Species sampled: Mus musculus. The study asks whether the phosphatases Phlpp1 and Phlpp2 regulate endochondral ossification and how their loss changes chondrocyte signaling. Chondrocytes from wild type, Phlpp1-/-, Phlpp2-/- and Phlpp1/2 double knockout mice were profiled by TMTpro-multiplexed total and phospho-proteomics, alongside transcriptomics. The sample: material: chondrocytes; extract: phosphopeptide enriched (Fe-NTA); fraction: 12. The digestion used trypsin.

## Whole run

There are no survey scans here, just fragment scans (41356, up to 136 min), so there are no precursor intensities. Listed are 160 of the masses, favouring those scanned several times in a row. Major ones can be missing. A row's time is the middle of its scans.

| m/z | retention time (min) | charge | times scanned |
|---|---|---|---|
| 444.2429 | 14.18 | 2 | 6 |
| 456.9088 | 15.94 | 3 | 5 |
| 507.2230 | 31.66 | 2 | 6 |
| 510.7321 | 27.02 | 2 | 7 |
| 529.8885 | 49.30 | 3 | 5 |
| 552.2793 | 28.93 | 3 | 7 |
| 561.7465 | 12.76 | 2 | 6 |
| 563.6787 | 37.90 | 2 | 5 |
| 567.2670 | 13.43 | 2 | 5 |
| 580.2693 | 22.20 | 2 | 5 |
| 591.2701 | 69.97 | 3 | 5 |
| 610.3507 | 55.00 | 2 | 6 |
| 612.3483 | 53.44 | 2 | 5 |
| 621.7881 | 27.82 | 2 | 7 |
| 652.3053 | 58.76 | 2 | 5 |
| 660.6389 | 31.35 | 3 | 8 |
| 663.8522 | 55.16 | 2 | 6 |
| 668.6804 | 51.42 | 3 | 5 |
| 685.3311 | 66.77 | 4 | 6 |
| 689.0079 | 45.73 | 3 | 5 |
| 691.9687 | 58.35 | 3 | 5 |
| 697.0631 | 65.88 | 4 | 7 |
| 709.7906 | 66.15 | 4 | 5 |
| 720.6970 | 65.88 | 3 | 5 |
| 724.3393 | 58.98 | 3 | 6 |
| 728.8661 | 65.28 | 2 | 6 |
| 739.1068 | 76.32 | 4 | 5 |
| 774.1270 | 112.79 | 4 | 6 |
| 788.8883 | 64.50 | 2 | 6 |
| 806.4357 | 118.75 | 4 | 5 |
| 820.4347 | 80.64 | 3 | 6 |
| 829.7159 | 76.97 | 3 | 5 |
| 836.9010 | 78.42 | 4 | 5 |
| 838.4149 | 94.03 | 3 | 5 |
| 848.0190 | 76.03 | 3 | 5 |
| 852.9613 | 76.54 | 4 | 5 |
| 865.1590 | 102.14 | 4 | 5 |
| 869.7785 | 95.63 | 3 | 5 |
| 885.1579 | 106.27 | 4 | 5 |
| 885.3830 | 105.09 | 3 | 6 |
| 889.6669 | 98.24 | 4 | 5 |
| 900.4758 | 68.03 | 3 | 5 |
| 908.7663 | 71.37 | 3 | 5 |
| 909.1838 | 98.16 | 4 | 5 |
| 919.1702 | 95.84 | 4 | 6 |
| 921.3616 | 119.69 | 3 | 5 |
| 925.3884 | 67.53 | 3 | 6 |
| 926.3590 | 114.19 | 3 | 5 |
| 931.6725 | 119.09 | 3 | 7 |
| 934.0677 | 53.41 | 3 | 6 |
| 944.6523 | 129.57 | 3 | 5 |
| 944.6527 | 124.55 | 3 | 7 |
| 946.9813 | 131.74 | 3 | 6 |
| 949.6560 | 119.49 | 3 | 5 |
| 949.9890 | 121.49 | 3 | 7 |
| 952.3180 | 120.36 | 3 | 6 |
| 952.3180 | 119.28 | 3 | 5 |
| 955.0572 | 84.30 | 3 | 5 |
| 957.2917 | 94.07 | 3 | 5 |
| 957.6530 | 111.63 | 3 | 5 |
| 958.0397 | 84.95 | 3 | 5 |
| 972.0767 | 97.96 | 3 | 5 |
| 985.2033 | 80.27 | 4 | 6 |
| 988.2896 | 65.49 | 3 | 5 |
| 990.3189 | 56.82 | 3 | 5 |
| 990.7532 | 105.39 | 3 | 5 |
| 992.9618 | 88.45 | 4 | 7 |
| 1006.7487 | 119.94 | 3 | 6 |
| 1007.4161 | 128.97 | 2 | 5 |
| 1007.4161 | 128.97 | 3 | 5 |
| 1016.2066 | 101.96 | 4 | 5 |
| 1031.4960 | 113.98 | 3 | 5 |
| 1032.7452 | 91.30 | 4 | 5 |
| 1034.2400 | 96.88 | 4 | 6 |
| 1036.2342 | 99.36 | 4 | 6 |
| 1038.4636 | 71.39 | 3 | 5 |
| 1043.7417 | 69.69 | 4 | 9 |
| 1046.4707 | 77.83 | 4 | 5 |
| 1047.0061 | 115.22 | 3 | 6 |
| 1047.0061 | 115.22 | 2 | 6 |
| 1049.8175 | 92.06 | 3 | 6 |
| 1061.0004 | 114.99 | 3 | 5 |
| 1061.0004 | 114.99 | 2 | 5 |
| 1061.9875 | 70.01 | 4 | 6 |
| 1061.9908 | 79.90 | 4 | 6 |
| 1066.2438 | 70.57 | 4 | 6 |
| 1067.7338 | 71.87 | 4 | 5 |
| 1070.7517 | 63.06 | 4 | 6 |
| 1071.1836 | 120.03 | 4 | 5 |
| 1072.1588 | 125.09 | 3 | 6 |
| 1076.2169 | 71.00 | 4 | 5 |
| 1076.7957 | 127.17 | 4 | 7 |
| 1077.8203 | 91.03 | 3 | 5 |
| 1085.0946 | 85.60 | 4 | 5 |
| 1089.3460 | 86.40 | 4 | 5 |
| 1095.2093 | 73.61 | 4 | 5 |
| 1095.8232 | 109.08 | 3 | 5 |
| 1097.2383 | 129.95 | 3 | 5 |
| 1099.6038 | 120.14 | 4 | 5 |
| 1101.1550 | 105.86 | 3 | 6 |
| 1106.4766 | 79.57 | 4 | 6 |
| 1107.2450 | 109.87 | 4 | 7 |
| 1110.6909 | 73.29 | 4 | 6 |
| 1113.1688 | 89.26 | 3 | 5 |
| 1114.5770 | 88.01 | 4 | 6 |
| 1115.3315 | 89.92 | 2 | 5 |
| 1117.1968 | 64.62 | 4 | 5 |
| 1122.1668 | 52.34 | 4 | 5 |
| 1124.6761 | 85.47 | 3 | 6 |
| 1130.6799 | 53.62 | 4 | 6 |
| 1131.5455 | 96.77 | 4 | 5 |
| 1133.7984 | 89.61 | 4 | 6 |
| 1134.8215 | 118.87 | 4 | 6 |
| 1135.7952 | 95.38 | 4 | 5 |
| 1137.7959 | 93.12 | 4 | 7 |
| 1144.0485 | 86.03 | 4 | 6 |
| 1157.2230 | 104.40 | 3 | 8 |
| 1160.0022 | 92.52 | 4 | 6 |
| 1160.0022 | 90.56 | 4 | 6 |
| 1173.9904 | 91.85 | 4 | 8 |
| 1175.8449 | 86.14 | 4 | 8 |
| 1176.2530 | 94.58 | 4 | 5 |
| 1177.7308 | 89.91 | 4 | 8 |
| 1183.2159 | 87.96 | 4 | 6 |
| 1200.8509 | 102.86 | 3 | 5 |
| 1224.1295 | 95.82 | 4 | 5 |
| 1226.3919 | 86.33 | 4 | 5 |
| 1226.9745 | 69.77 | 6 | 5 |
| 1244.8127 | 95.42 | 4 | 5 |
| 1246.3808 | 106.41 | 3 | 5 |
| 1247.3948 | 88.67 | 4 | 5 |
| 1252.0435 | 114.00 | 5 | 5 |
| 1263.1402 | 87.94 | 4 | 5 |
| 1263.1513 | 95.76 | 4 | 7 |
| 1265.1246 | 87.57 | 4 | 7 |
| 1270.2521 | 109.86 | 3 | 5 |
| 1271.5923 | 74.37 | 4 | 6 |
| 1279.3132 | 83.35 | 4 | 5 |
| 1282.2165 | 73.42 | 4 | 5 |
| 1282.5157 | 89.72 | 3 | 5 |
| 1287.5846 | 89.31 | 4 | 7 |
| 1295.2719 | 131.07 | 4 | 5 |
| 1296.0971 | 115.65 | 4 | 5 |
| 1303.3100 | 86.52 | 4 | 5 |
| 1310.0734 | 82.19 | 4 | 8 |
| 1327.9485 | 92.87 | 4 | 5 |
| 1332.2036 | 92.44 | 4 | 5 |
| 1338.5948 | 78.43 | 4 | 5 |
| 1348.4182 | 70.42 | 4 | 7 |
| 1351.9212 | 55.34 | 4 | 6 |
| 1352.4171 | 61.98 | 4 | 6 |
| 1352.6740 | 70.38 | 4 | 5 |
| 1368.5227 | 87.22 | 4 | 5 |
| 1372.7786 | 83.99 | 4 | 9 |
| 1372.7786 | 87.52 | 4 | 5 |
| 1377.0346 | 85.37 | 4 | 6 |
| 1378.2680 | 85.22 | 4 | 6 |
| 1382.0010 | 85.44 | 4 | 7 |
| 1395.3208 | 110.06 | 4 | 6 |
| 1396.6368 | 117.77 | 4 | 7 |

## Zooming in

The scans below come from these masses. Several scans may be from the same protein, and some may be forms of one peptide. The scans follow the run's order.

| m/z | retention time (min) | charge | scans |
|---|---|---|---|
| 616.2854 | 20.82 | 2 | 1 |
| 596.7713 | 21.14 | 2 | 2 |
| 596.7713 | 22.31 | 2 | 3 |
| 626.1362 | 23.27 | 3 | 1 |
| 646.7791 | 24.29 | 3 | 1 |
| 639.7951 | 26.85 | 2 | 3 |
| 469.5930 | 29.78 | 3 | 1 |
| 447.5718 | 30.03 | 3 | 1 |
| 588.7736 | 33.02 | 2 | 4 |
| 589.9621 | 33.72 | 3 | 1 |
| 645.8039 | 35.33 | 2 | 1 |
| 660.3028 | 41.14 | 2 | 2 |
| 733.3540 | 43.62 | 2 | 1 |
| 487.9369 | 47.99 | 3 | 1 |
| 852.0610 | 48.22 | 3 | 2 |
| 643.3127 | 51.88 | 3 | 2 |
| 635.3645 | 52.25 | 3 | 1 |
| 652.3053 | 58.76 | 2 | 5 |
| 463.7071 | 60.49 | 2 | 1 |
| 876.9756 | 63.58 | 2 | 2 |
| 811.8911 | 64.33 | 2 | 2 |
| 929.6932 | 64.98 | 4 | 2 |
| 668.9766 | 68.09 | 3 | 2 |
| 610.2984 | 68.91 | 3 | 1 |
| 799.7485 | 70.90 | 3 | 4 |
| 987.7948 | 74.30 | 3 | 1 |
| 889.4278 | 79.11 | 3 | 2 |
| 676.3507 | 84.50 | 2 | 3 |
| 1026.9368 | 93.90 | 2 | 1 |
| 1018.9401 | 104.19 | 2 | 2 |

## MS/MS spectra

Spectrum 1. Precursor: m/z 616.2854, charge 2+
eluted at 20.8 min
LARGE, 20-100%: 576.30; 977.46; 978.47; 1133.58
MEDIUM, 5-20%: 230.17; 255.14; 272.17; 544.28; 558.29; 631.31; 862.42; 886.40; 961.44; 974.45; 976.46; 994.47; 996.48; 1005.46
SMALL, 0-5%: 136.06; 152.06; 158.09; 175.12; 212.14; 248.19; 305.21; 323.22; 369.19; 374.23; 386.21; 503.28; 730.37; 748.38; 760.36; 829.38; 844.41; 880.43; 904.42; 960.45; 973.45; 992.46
Fragment assignments: 175.12 y1, 272.17 y2, 386.21 y3, 544.28 y5, 631.31 y6, 760.36 y7, 158.09 y1-NH3, 255.14 y2-NH3, 369.19 y3-NH3, 503.28 b2-H3PO4, 748.38 b5-H3PO4, 862.42 b6-H3PO4, 305.21 tag ion
Call: [+304.2071]-S[+79.9663]ESGTNPR [99%]
Source protein: Transcriptional repressor NF-X1 (Nfx1, B1AY10)

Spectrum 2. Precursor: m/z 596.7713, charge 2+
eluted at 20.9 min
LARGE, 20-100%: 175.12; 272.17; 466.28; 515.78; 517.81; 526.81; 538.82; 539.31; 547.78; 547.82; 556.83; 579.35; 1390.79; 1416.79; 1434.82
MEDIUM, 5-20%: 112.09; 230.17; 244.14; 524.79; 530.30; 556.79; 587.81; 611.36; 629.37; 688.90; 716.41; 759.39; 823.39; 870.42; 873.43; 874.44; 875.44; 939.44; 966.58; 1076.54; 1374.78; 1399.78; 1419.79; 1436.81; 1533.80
Fragment assignments: 175.12 y1, 272.17 y2, 823.39 b5-H3PO4, 579.35 a3, 547.78 parent-H3PO4++, 112.09 Imm-R-NH3
Call: [+304.2071]-NTSM[+15.9949]S[+79.9663]PR [75%] / [+304.2071]-NTS[+79.9663]M[+15.9949]SPR [5%] / [+304.2071]-NT[+79.9663]SM[+15.9949]SPR [5%]
Same sequence; the site is what is uncertain.
Source protein: Ubiquitin-conjugating enzyme E2 J1 (Ube2j1, Q9JJZ4)

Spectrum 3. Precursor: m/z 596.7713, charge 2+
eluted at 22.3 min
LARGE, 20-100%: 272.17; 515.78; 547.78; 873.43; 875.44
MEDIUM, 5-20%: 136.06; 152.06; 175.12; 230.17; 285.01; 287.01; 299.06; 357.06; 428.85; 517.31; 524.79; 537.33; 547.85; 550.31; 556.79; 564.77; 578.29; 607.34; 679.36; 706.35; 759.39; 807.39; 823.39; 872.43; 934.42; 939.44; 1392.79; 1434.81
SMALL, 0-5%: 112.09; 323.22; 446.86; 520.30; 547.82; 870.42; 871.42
Fragment assignments: 175.12 y1, 272.17 y2, 520.30 b2, 607.34 b3, 823.39 b5-H3PO4, 547.78 parent-H3PO4++, 564.77 parent-CH4SO++, 112.09 Imm-R-NH3
Call: [+304.2071]-NTSM[+15.9949]S[+79.9663]PR [98%]
Source protein: Ubiquitin-conjugating enzyme E2 J1 (Ube2j1, Q9JJZ4)

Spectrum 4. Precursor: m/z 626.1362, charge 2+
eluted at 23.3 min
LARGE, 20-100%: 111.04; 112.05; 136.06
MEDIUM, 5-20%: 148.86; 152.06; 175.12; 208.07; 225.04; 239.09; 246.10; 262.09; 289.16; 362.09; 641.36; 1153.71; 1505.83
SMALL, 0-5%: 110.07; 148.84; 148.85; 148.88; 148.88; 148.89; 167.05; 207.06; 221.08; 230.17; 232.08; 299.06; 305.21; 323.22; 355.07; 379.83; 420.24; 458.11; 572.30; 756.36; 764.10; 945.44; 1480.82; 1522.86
Fragment assignments: no ion series assigned
Call: unassigned

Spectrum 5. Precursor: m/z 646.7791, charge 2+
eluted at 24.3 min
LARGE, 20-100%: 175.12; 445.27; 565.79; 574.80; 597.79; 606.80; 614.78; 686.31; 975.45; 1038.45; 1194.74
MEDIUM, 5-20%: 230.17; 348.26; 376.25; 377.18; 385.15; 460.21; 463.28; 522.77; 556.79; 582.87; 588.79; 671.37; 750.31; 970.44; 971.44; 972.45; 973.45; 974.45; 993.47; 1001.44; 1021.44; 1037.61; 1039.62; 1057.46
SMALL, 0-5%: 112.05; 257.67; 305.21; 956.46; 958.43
Fragment assignments: 175.12 y1, 377.18 y3, 750.31 y6, 376.25 b1, 460.21 y4-CH4SO, 686.31 y6-CH4SO, 445.27 b2-H3PO4, 671.37 b4-H3PO4, 348.26 a1, 597.79 parent-H3PO4++, 614.78 parent-CH4SO++, 305.21 tag ion
Call: [+304.2071]-AS[+79.9663]PEM[+15.9949]SDR [99%]
Source protein: ELKS/Rab6-interacting/CAST family member 1 (Erc1, Q99MI1)

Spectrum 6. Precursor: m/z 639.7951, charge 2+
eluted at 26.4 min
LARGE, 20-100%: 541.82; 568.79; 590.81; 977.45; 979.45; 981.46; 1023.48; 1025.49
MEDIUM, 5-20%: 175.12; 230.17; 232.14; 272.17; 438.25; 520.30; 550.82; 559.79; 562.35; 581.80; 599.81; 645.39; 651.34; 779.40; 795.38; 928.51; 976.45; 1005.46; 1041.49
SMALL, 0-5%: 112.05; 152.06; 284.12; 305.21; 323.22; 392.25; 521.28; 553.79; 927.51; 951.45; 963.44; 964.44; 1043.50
Fragment assignments: 175.12 y1, 232.14 y2, 392.25 b1, 520.30 b2, 651.34 b3, 779.40 b4, 590.81 parent-H3PO4++, 305.21 tag ion
Call: [+304.2071]-SQMQTS[+79.9663]GR [75%] / [+304.2071]-SQMQT[+79.9663]SGR [25%]
Same sequence; the site is what is uncertain.
Source protein: Ubiquitin carboxyl-terminal hydrolase 53 (Usp53, P15975)

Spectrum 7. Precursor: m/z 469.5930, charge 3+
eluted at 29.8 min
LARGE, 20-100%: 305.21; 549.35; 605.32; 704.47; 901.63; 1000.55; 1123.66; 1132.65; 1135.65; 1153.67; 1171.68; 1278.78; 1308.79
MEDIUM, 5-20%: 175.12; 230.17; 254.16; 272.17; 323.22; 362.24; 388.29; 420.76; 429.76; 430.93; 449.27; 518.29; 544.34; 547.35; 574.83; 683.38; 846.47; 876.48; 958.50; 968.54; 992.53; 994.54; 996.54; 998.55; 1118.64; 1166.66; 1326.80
Fragment assignments: 704.47 y3, 958.50 y5, 362.24 b1, 449.27 b2, 518.29 b3-H2O, 605.32 b4-H3PO4, 305.21 tag ion
Call: [+304.2071]-GSSS[+79.9663]PRK[+304.2071] [85%] / [+304.2071]-GSS[+79.9663]SPRK[+304.2071] [5%]
Same sequence; the site is what is uncertain.
Source protein: Zinc finger Ran-binding domain-containing protein 2 (Zranb2, Q9R020)

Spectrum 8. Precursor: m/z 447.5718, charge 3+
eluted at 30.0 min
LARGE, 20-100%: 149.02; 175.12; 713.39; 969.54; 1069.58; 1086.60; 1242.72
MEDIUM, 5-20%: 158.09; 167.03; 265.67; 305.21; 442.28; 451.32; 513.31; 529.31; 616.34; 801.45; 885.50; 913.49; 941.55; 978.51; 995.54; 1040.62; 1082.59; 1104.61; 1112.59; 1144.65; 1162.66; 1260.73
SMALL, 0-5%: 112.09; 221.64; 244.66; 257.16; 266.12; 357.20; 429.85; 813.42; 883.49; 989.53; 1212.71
Fragment assignments: 175.12 y1, 442.28 y4, 221.64 y4++, 529.31 y5, 616.34 y6, 713.39 y7, 357.20 y7++, 158.09 y1-NH3, 257.16 y2-NH3, 265.67 b2-H3PO4++, 801.45 b5-H3PO4, 969.54 b7-H3PO4, 112.09 Imm-R-NH3, 305.21 tag ion
Call: [+304.2071]-S[+79.9663]RPSSPAVR [99%]
Source protein: Zinc finger Ran-binding domain-containing protein 2 (Zranb2, Q9R020)

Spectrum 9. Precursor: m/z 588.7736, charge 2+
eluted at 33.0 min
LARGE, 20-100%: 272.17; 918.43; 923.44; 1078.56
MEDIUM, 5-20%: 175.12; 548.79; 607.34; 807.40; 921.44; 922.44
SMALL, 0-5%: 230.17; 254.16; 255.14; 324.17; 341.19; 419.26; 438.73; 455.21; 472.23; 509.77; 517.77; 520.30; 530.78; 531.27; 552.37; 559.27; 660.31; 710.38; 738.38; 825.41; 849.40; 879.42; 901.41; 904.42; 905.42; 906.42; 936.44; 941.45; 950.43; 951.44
Relative to scan 3, this peptide measures about 16.00 Da lighter. Recurring here: scan 3's b2, b3, y1 and y2.
Fragment assignments: 175.12 y1, 272.17 y2, 419.26 b1, 520.30 b2, 607.34 b3, 738.38 b4, 254.16 y2-H2O, 255.14 y2-NH3, 341.19 y3-H3PO4, 472.23 y4-H3PO4, 559.27 y5-H3PO4, 660.31 y6-H3PO4, 807.40 b5-H3PO4, 710.38 a4
Call: [+304.2071]-NTSMS[+79.9663]PR [99%]
Source protein: Ubiquitin-conjugating enzyme E2 J1 (Ube2j1, Q9JJZ4)

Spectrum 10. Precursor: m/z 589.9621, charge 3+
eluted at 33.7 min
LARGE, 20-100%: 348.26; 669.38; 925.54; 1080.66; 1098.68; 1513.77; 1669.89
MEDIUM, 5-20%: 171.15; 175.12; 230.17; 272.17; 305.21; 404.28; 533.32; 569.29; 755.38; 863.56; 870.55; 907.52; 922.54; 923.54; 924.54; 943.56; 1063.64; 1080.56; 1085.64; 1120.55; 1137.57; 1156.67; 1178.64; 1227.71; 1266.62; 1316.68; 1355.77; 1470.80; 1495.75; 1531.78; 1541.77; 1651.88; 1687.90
Fragment assignments: 175.12 y1, 272.17 y2, 669.38 y6, 404.28 b1, 533.32 b2, 1137.57 y11-H3PO4, 569.29 y11-H3PO4++, 1266.62 y12-H3PO4, 305.21 tag ion
Call: [+304.2071]-VEPSSQS[+79.9663]PGRSPR [60%] / [+304.2071]-VEPS[+79.9663]SQSPGRSPR [15%] / [+304.2071]-VEPSS[+79.9663]QSPGRSPR [10%] / [+304.2071]-VEPSSQSPGRS[+79.9663]PR [5%]
Same sequence; the site is what is uncertain.
Source protein: ELKS/Rab6-interacting/CAST family member 1 (Erc1, Q99MI1)

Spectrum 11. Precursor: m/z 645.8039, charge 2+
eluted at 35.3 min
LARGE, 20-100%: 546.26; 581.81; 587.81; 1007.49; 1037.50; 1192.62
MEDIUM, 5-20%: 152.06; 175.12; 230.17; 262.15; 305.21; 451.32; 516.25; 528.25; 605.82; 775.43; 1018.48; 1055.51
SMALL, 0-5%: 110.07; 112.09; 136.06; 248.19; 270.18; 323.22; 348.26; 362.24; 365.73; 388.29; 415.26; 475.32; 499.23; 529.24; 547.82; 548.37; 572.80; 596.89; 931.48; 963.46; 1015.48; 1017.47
Fragment assignments: 175.12 y1, 262.15 y2, 362.24 b1, 475.32 b2, 775.43 b5, 546.26 y5-H3PO4, 931.48 b7-H3PO4, 112.09 Imm-R-NH3, 305.21 tag ion
Call: [+304.2071]-GLGDQSS[+79.9663]SR [55%] / [+304.2071]-GLGDQS[+79.9663]SSR [30%]
Same sequence; the site is what is uncertain.
Source protein: Isoform 5 of Sorbin and SH3 domain-containing protein 2 (Sorbs2, Q3UTJ2-5) (or a close relative)

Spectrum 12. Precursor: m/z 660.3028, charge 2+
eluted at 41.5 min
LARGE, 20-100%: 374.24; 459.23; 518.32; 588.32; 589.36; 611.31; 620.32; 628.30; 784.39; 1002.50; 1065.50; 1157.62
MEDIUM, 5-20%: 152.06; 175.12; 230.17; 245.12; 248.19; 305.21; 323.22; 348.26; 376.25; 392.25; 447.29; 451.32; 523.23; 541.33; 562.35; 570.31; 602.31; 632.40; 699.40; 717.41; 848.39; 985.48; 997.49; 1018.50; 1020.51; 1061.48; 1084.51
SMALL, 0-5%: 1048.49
Fragment assignments: 175.12 y1, 523.23 y4, 848.39 y7, 245.12 y2-NH3, 459.23 y4-CH4SO, 784.39 y7-CH4SO, 699.40 b4-H3PO4, 611.31 parent-H3PO4++, 628.30 parent-CH4SO++, 305.21 tag ion
Call: [+304.2071]-S[+79.9663]PLDNM[+15.9949]SR [90%]
Source protein: Transcription factor ETV6 (Etv6, P97360)

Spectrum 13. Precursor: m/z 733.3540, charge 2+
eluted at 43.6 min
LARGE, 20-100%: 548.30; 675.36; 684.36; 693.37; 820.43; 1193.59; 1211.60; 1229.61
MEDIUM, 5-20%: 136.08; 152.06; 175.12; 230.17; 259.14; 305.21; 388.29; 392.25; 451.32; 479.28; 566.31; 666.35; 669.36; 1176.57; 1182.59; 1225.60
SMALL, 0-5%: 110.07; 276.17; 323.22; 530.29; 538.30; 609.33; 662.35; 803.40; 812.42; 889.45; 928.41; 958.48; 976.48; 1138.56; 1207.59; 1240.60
Fragment assignments: 175.12 y1, 276.17 y2, 538.30 y4, 609.33 y5, 666.35 y6, 820.43 y8, 392.25 b1, 479.28 b2, 928.41 b7, 259.14 y2-NH3, 803.40 y8-NH3, 889.45 y9-H3PO4, 976.48 y10-H3PO4, 548.30 b3-H3PO4, 684.36 parent-H3PO4++, 136.08 Imm-Y, 305.21 tag ion
Call: [+304.2071]-SSS[+79.9663]PGGAYVTR [99%]
Source protein: Vimentin (Vim, P20152)

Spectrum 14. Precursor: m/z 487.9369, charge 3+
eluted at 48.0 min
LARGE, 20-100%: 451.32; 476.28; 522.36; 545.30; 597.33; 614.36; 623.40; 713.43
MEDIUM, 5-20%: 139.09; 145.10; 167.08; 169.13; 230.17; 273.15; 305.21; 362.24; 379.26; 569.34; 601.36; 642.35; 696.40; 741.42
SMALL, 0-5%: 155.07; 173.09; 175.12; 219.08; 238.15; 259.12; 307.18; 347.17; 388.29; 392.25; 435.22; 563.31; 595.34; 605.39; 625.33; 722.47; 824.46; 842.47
Fragment assignments: 451.32 y1, 522.36 y2, 623.40 y3, 722.47 y4, 362.24 b1, 476.28 b2, 605.39 y3-H2O, 545.30 b3-H3PO4, 642.35 b4-H3PO4, 741.42 b5-H3PO4, 842.47 b6-H3PO4, 145.10 int(TA-CO), 173.09 int(TA), 305.21 tag ion
Call: [+304.2071]-GNS[+79.9663]PVTAK[+304.2071] [99%]
Source protein: p21-activated protein kinase-interacting protein 1 (Pak1ip1, Q9DCE5)

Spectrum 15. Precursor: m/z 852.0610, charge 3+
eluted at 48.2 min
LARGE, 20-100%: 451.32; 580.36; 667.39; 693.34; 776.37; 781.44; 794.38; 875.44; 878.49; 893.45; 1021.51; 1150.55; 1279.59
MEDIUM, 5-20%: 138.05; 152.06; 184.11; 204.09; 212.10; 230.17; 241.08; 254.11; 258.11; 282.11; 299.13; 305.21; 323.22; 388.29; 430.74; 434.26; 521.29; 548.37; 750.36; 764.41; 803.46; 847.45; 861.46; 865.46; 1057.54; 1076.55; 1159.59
Fragment assignments: 451.32 y1, 580.36 y2, 667.39 y3, 781.44 y4, 878.49 y5, 434.26 b1, 521.29 b2, 693.34 b4, 794.38 b5, 893.45 b6, 1021.51 b7, 1150.55 b8, 1279.59 b9, 764.41 y4-NH3, 861.46 y5-NH3, 430.74 y5-H2O++, 1076.55 y7-H3PO4, 776.37 b5-H2O, 875.44 b6-H2O, 865.46 a6, 184.11 int(PN-CO), 212.10 int(PN), 258.11 int(QE), 299.13 int(PNS), 305.21 tag ion
Call: [+304.2071]-ESGDTVQEETS[+79.9663]EPNSEK[+304.2071] [90%] / [+304.2071]-ESGDTVQEET[+79.9663]SEPNSEK[+304.2071] [5%]
Same sequence; the site is what is uncertain.
Source protein: p21-activated protein kinase-interacting protein 1 (Pak1ip1, Q9DCE5)

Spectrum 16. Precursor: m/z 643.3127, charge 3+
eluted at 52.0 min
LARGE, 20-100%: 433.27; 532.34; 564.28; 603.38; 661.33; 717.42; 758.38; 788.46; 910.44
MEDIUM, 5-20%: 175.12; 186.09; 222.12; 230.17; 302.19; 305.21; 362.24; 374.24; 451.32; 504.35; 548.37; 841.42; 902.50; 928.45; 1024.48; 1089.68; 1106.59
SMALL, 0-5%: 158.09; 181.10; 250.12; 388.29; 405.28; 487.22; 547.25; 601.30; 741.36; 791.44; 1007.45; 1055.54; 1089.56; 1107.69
Fragment assignments: 175.12 y1, 564.28 y4, 661.33 y5, 758.38 y6, 362.24 b1, 433.27 b2, 532.34 b3, 603.38 b4, 717.42 b5, 788.46 b6, 902.50 b7, 158.09 y1-NH3, 547.25 y4-NH3, 741.36 y6-NH3, 841.42 y7-H3PO4, 928.45 y8-H3PO4, 405.28 a2, 504.35 a3, 186.09 int(AN), 487.22 int(PPYE), 305.21 tag ion
Call: [+304.2071]-GAVANANST[+79.9663]PPPYER [95%]
Source protein: RNA-binding protein 14 (Rbm14, Q8C2Q3)

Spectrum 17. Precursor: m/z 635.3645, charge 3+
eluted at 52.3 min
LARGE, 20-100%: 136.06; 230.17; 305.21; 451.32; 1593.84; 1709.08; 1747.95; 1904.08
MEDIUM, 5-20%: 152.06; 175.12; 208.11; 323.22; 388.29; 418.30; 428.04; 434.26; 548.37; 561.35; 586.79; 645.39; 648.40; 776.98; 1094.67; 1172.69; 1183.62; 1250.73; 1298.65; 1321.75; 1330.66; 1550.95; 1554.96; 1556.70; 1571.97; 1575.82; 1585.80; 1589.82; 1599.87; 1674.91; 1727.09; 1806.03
Fragment assignments: 451.32 y1, 418.30 b1, 1094.67 b4, 1904.08 parent, 305.21 tag ion
Call: [+304.2071]-IK[+304.2071]EDEDDK[+304.2071] [90%]
Source protein: Endoplasmin (Hsp90b1, P08113)

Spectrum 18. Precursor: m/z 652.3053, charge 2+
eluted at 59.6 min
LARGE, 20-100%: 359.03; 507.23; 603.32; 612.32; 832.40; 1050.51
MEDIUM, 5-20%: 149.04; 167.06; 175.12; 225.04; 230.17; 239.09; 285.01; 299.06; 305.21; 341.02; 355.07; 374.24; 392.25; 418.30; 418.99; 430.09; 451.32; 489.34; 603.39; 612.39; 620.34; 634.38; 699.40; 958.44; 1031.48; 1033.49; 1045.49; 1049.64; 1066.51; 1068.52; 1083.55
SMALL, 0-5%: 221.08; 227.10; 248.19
Compared with scan 12, the neutral mass is about 16.00 Da lighter. The peaks in common include scan 12's y1. Shifted by that mass: scan 12's y4 to 507.23, y7 to 832.40.
Fragment assignments: 175.12 y1, 507.23 y4, 832.40 y7, 699.40 b4-H3PO4, 603.32 parent-H3PO4++, 305.21 tag ion
Call: [+304.2071]-S[+79.9663]PLDNMSR [90%]
Source protein: Transcription factor ETV6 (Etv6, P97360)

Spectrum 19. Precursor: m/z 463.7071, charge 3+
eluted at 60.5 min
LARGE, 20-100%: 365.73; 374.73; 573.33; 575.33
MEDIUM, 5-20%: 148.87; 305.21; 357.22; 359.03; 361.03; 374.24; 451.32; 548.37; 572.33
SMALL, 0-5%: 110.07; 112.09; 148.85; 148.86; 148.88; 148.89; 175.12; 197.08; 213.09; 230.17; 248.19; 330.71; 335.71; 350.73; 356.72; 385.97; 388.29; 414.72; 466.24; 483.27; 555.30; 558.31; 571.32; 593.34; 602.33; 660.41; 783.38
Fragment assignments: no ion series assigned
Call: no reliable match

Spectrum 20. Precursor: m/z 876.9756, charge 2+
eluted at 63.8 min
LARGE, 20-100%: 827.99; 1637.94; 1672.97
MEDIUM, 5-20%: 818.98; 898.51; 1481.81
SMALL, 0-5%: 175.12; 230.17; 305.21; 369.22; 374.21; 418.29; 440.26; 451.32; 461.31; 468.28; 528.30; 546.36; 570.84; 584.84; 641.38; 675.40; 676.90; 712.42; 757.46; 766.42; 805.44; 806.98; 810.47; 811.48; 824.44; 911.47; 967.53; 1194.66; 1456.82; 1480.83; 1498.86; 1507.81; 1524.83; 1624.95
Fragment assignments: 175.12 y1, 374.21 y4, 811.48 y8, 898.51 y9, 461.31 b1, 967.53 y10-H3PO4, 1194.66 y12-H3PO4, 757.46 b4-H3PO4, 528.30 b7-H3PO4++, 584.84 b8-H3PO4++, 641.38 b9-H3PO4++, 676.90 b10-H3PO4++, 712.42 b11-H3PO4++, 827.99 parent-H3PO4++, 305.21 tag ion
Call: [+304.2071]-RVQS[+79.9663]SPNLLAAGR [98%]
Source protein: Isoform 5 of Sorbin and SH3 domain-containing protein 2 (Sorbs2, Q3UTJ2-5) (or a close relative)

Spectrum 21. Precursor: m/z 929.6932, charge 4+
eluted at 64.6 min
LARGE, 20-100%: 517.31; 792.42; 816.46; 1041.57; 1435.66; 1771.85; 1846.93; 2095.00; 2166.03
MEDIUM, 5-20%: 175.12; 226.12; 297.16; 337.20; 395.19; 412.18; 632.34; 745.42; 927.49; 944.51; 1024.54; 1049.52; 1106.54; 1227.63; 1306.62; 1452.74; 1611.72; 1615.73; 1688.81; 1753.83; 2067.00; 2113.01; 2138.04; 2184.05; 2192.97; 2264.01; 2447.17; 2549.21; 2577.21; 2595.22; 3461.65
Fragment assignments: 175.12 y1, 517.31 y4, 632.34 y5, 745.42 y6, 816.46 y7, 944.51 y8, 1041.57 y9, 1227.63 y11, 1452.74 y13, 1846.93 y17, 2184.05 y19, 792.42 b4, 1049.52 b7, 1106.54 b8, 1306.62 b10, 1435.66 b11, 1688.81 b13, 2192.97 b17, 2264.01 b18, 927.49 y8-NH3, 1024.54 y9-NH3, 1771.85 b14-H3PO4, 2095.00 b17-H3PO4, 2166.03 b18-H3PO4, 2577.21 b22-H3PO4, 226.12 int(PQ), 297.16 int(APQ), 395.19 int(PPEA), 412.18 int(PQGE)
Call: [+304.2071]-RDTDAGEGAEEPRT[+79.9663]PPEAPQGEPQALDTLQR [99%]
Source protein: Nuclear factor NF-kappa-B p100 subunit (Nfkb2, Q9WTK5)

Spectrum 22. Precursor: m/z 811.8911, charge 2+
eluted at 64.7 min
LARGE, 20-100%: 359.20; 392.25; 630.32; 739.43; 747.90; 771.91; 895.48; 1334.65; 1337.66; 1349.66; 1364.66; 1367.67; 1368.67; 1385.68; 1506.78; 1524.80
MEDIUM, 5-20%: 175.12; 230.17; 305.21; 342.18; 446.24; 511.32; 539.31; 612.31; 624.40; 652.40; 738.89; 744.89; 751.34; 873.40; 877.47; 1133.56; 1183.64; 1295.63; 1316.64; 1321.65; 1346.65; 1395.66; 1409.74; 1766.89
Fragment assignments: 175.12 y1, 359.20 y3, 446.24 y4, 630.32 y6, 392.25 b1, 539.31 b2, 652.40 b3, 739.43 b4, 342.18 y3-NH3, 612.31 y6-H2O, 873.40 y9-H3PO4, 1133.56 y11-H3PO4, 895.48 b6-H3PO4, 511.32 a2, 624.40 a3, 305.21 tag ion
Call: [+304.2071]-SFISSS[+79.9663]PSSPSR [85%] / [+304.2071]-SFISS[+79.9663]SPSSPSR [15%]
Same sequence; the site is what is uncertain.
Source protein: Isoform 5 of Sorbin and SH3 domain-containing protein 2 (Sorbs2, Q3UTJ2-5) (or a close relative)

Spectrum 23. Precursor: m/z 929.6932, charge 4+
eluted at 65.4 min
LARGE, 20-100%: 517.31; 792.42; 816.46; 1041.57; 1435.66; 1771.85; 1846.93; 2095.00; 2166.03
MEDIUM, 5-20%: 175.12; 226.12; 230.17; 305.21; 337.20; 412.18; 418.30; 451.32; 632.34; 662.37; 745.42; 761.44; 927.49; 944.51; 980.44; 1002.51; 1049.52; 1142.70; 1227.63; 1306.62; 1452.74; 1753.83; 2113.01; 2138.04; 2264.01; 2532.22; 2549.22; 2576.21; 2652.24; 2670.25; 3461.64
Same precursor as scan 21. The peaks in common include that scan's y5, y6, y7, y8, y9, y11, y13 and y17.
Fragment assignments: 175.12 y1, 517.31 y4, 632.34 y5, 745.42 y6, 816.46 y7, 944.51 y8, 1041.57 y9, 1227.63 y11, 1452.74 y13, 1846.93 y17, 792.42 b4, 1049.52 b7, 1306.62 b10, 1435.66 b11, 2264.01 b18, 927.49 y8-NH3, 1771.85 b14-H3PO4, 2095.00 b17-H3PO4, 2166.03 b18-H3PO4, 226.12 int(PQ), 412.18 int(PQGE), 305.21 tag ion
Call: [+304.2071]-RDTDAGEGAEEPRT[+79.9663]PPEAPQGEPQALDTLQR [99%]
Source protein: Nuclear factor NF-kappa-B p100 subunit (Nfkb2, Q9WTK5)

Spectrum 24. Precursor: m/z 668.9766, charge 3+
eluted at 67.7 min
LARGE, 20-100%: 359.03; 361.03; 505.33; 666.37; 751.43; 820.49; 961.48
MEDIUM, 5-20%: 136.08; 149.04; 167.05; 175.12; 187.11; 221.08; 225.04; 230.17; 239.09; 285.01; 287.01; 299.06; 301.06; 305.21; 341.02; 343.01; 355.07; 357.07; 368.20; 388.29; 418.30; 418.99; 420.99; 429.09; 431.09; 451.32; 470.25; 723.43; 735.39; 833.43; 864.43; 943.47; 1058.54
Fragment assignments: 175.12 y1, 470.25 y4, 666.37 y6, 418.30 b1, 505.33 b2, 735.39 y7-H3PO4, 368.20 y7-H3PO4++, 864.43 y8-H3PO4, 961.48 y9-H3PO4, 1058.54 y10-H3PO4, 751.43 b4-H3PO4, 136.08 Imm-Y, 305.21 tag ion
Call: [+304.2071]-ISYT[+79.9663]PPES[+79.9663]PVASHR [98%]
Source protein: Transcription factor ETV6 (Etv6, P97360)

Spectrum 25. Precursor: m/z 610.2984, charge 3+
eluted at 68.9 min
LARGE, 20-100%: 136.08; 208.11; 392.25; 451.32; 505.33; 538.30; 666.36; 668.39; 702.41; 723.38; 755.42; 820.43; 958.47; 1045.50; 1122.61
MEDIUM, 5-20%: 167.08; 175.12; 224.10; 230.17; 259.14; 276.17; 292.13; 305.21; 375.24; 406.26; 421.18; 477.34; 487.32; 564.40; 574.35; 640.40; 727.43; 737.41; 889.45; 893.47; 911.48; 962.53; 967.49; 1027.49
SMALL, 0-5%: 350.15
Against scan 13, this peptide measures about 363.18 Da heavier. Shared peaks include scan 13's b1, y1, y2, y4, y6 and y8.
Fragment assignments: 175.12 y1, 276.17 y2, 375.24 y3, 538.30 y4, 666.36 y6, 723.38 y7, 820.43 y8, 392.25 b1, 505.33 b2, 668.39 b3, 755.42 b4, 259.14 y2-NH3, 889.45 y9-H3PO4, 487.32 b2-H2O, 737.41 b4-H2O, 911.48 b6-H3PO4, 477.34 a2, 640.40 a3, 727.43 a4, 136.08 Imm-Y, 305.21 tag ion
Call: [+304.2071]-SLYSSS[+79.9663]PGGAYVTR [90%] / [+304.2071]-SLYSS[+79.9663]SPGGAYVTR [5%]
Same sequence; the site is what is uncertain.
Source protein: Vimentin (Vim, P20152)

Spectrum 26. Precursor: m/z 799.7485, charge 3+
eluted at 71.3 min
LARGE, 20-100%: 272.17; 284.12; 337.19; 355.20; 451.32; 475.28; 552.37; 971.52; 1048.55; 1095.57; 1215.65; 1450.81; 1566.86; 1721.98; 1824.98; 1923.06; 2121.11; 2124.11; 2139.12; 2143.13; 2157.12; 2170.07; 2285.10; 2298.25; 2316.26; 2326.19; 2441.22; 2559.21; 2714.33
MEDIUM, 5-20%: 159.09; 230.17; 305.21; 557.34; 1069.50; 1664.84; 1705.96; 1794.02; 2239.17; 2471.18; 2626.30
Fragment assignments: 451.32 y1, 552.37 y2, 1215.65 y9, 1824.98 y15, 1069.50 b7, 475.28 b2-H3PO4, 971.52 b7-H3PO4, 305.21 tag ion
Call: [+304.2071]-TS[+79.9663]PGRADLPGSSSTFTK[+304.2071] [85%]
Source protein: Isoform 5 of Sorbin and SH3 domain-containing protein 2 (Sorbs2, Q3UTJ2-5) (or a close relative)

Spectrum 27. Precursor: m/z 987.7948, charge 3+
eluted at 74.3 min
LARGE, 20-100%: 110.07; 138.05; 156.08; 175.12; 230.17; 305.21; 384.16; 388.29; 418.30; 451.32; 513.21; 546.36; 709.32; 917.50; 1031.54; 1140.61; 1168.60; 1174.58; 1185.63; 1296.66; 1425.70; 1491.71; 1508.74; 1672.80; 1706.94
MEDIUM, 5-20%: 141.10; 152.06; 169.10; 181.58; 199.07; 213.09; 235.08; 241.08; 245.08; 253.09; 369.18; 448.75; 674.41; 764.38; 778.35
Fragment assignments: 156.08 y1, 384.16 y3, 513.21 y4, 709.32 y6, 418.30 b1, 546.36 b2, 674.41 b3, 917.50 b5, 1031.54 b6, 1168.60 b7, 1296.66 b8, 1425.70 b9, 253.09 y2-NH3, 778.35 y7-H3PO4, 1174.58 y11-H3PO4, 1508.74 b10-H2O, 1672.80 b11-NH3, 1140.61 a7, 110.07 Imm-H, 305.21 tag ion
Call: [+304.2071]-LQQENNHQETYPLSVS[+79.9663]PVENNH [90%] / [+304.2071]-LQQENNHQETYPLS[+79.9663]VSPVENNH [10%]
Same sequence; the site is what is uncertain.
Source protein: Transcription factor ETV6 (Etv6, P97360)

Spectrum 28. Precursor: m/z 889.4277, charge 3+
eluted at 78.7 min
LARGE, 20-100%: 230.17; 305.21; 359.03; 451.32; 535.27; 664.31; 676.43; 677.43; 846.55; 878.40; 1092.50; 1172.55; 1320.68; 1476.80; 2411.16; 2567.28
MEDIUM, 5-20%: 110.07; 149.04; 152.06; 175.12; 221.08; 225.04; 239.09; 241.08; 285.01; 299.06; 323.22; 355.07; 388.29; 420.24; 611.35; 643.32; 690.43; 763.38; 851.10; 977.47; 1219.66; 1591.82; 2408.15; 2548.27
Fragment assignments: 175.12 y1, 420.24 b1, 535.27 b2, 664.31 b3, 763.38 b4, 878.40 b5, 977.47 b6, 1092.50 b7, 846.55 y5-H3PO4, 1219.66 y8-H3PO4, 1476.80 y11-H3PO4, 1591.82 y12-H3PO4, 305.21 tag ion
Call: [+304.2071]-DDEVDVDGTVEEDLGK[+304.2071]S[+79.9663]R [98%]
Source protein: Endoplasmin (Hsp90b1, P08113)

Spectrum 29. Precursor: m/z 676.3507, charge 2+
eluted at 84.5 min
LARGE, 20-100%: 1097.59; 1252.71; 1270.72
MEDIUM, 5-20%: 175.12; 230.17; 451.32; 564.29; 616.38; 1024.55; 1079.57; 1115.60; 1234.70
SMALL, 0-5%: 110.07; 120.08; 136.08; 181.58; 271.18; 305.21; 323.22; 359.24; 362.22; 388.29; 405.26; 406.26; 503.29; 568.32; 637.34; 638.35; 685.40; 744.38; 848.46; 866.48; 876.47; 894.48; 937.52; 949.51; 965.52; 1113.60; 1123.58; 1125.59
Fragment assignments: 175.12 y1, 359.24 y3, 503.29 y5, 616.38 y6, 406.26 b1, 271.18 y2-NH3, 685.40 y7-H3PO4, 848.46 y8-H3PO4, 638.35 b3-H3PO4, 136.08 Imm-Y, 305.21 tag ion
Call: [+304.2071]-TYS[+79.9663]LGSALR [90%]
Source protein: Vimentin (Vim, P20152)

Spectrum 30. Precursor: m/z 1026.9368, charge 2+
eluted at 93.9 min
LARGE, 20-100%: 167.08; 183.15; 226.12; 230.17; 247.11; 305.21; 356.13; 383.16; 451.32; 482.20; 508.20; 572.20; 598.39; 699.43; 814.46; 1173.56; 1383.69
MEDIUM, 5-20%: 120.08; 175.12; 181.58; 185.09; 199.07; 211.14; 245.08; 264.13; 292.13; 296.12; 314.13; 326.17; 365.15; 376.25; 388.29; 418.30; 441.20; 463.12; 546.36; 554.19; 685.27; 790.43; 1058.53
Fragment assignments: 451.32 y1, 598.39 y2, 699.43 y3, 814.46 y4, 1058.53 y6, 1173.56 y7, 1383.69 y9, 356.13 b3-H3PO4, 572.20 b5-H3PO4, 296.12 int(PTD-H2O), 314.13 int(PTD), 326.17 int(DPL), 441.20 int(DPLD), 685.27 int(PLDDED), 120.08 Imm-F, 305.21 tag ion
Call: [+42.0106]-M[+15.9949]S[+79.9663]PTDPLDDEDTFK[+304.2071] [95%]
Source protein: Double-strand break repair protein MRE11 (Mre11, Q61216)

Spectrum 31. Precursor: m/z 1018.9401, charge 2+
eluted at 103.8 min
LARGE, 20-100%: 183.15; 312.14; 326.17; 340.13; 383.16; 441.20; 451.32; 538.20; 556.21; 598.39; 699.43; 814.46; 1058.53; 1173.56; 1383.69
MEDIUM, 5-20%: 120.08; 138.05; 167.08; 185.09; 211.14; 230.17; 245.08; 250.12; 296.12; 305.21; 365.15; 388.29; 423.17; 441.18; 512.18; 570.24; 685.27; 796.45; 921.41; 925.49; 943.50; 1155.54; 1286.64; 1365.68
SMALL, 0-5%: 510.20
Against scan 30, this peptide measures about 15.99 Da lighter. Shared peaks include that scan's y1, y2, y3, y4, y6, y7 and y9.
Fragment assignments: 451.32 y1, 598.39 y2, 699.43 y3, 814.46 y4, 943.50 y5, 1058.53 y6, 1173.56 y7, 1286.64 y8, 1383.69 y9, 796.45 y4-H2O, 925.49 y5-H2O, 1155.54 y7-H2O, 1365.68 y9-H2O, 340.13 b3-H3PO4, 441.18 b4-H3PO4, 556.21 b5-H3PO4, 183.15 int(PL-CO), 211.14 int(PL), 245.08 int(DE), 326.17 int(DPL), 441.20 int(DPLD), 570.24 int(PLDDE), 685.27 int(PLDDED), 120.08 Imm-F, 305.21 tag ion
Call: [+42.0106]-MS[+79.9663]PTDPLDDEDTFK[+304.2071] [95%]
Source protein: Double-strand break repair protein MRE11 (Mre11, Q61216)

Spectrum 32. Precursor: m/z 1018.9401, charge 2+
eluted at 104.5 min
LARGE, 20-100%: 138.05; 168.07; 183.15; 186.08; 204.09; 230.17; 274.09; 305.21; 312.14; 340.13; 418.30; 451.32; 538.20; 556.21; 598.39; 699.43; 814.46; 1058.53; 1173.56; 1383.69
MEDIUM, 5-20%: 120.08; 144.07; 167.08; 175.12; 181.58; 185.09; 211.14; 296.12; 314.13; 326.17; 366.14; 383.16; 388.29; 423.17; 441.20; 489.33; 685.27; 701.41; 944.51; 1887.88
Same precursor as scan 31. The peaks in common include scan 31's y1, y2, y3, y4, y6, y7 and y9.
Fragment assignments: 451.32 y1, 598.39 y2, 699.43 y3, 814.46 y4, 1058.53 y6, 1173.56 y7, 1383.69 y9, 340.13 b3-H3PO4, 556.21 b5-H3PO4, 296.12 int(PTD-H2O), 314.13 int(PTD), 326.17 int(DPL), 441.20 int(DPLD), 685.27 int(PLDDED), 120.08 Imm-F, 305.21 tag ion
Call: [+42.0106]-MS[+79.9663]PTDPLDDEDTFK[+304.2071] [95%]
Source protein: Double-strand break repair protein MRE11 (Mre11, Q61216)

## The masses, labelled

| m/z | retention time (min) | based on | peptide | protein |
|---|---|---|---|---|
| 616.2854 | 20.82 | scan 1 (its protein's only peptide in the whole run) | [+304.2071]-S[+79.9663]ESGTNPR | Nfx1 (rests on one peptide) |
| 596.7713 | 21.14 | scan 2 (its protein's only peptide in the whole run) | [+304.2071]-NTSM[+15.9949]S[+79.9663]PR (site uncertain) | Ube2j1 (rests on one peptide) |
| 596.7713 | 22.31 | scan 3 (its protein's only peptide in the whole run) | [+304.2071]-NTSM[+15.9949]S[+79.9663]PR | Ube2j1 (rests on one peptide) |
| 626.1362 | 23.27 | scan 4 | unknown | - |
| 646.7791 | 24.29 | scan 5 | [+304.2071]-AS[+79.9663]PEM[+15.9949]SDR | Erc1 |
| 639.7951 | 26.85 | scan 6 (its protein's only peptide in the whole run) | [+304.2071]-SQMQTS[+79.9663]GR (site uncertain) | Usp53 (rests on one peptide) |
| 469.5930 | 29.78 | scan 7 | [+304.2071]-GSSS[+79.9663]PRK[+304.2071] (site uncertain) | Zranb2 |
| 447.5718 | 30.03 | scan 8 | [+304.2071]-S[+79.9663]RPSSPAVR | Zranb2 |
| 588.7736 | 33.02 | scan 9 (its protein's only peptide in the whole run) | [+304.2071]-NTSMS[+79.9663]PR | Ube2j1 (rests on one peptide) |
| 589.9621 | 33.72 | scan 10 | [+304.2071]-VEPSSQS[+79.9663]PGRSPR (site uncertain) | Erc1 |
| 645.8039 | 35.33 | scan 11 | [+304.2071]-GLGDQSS[+79.9663]SR (site uncertain) | Sorbs2 (or a close relative) |
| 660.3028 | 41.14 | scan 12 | [+304.2071]-S[+79.9663]PLDNM[+15.9949]SR | Etv6 |
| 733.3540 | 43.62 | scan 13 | [+304.2071]-SSS[+79.9663]PGGAYVTR | Vim |
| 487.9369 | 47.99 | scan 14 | [+304.2071]-GNS[+79.9663]PVTAK[+304.2071] | Pak1ip1 |
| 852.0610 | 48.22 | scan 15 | [+304.2071]-ESGDTVQEETS[+79.9663]EPNSEK[+304.2071] (site uncertain) | Pak1ip1 |
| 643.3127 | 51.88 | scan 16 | [+304.2071]-GAVANANST[+79.9663]PPPYER | Rbm14 |
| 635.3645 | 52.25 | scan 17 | [+304.2071]-IK[+304.2071]EDEDDK[+304.2071] | Hsp90b1 |
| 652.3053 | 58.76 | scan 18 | [+304.2071]-S[+79.9663]PLDNMSR | Etv6 |
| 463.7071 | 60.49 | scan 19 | unknown | - |
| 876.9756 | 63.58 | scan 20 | [+304.2071]-RVQS[+79.9663]SPNLLAAGR | Sorbs2 (or a close relative) |
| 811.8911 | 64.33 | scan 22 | [+304.2071]-SFISSS[+79.9663]PSSPSR (site uncertain) | Sorbs2 (or a close relative) |
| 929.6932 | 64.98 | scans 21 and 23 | [+304.2071]-RDTDAGEGAEEPRT[+79.9663]PPEAPQGEPQALDTLQR | Nfkb2 |
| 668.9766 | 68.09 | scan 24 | [+304.2071]-ISYT[+79.9663]PPES[+79.9663]PVASHR | Etv6 |
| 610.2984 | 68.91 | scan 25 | [+304.2071]-SLYSSS[+79.9663]PGGAYVTR (site uncertain) | Vim |
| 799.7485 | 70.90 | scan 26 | [+304.2071]-TS[+79.9663]PGRADLPGSSSTFTK[+304.2071] | Sorbs2 (or a close relative) |
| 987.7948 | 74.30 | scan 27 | [+304.2071]-LQQENNHQETYPLSVS[+79.9663]PVENNH (site uncertain) | Etv6 |
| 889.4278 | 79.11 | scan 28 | [+304.2071]-DDEVDVDGTVEEDLGK[+304.2071]S[+79.9663]R | Hsp90b1 |
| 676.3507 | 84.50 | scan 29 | [+304.2071]-TYS[+79.9663]LGSALR | Vim |
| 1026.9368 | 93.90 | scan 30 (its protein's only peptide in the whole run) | [+42.0106]-M[+15.9949]S[+79.9663]PTDPLDDEDTFK[+304.2071] | Mre11 (rests on one peptide) |
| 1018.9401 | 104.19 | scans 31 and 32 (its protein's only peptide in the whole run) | [+42.0106]-MS[+79.9663]PTDPLDDEDTFK[+304.2071] | Mre11 (rests on one peptide) |

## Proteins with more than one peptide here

- Scans 5 and 10: 2 peptides of ELKS/Rab6-interacting/CAST family member 1 (Erc1, Q99MI1). These scans cover residues 11-23 and 729-736 of its 1120 residues.
- Scans 7 and 8: 2 peptides of Zinc finger Ran-binding domain-containing protein 2 (Zranb2, Q9R020). These scans cover residues 265-271 and 290-298 of its 330 residues.
- Scans 11, 20, 22 and 26: 4 peptides of Isoform 5 of Sorbin and SH3 domain-containing protein 2 (Sorbs2, Q3UTJ2-5). These scans cover residues 24-36 and 412-449 of its 707 residues. Each could also come from a close relative.
- Scans 12, 18, 24 and 27: 3 peptides of Transcription factor ETV6 (Etv6, P97360). These scans cover residues 15-28, 205-212 and 225-246 of its 485 residues.
- Scans 13, 25 and 29: 3 peptides of Vimentin (Vim, P20152). These scans cover residues 37-45 and 51-64 of its 466 residues.
- Scans 14 and 15: 2 peptides of p21-activated protein kinase-interacting protein 1 (Pak1ip1, Q9DCE5). These scans cover residues 330-346 and 359-366 of its 382 residues.
- Scans 17 and 28: 2 peptides of Endoplasmin (Hsp90b1, P08113). These scans cover residues 22-39 and 701-708 of its 802 residues.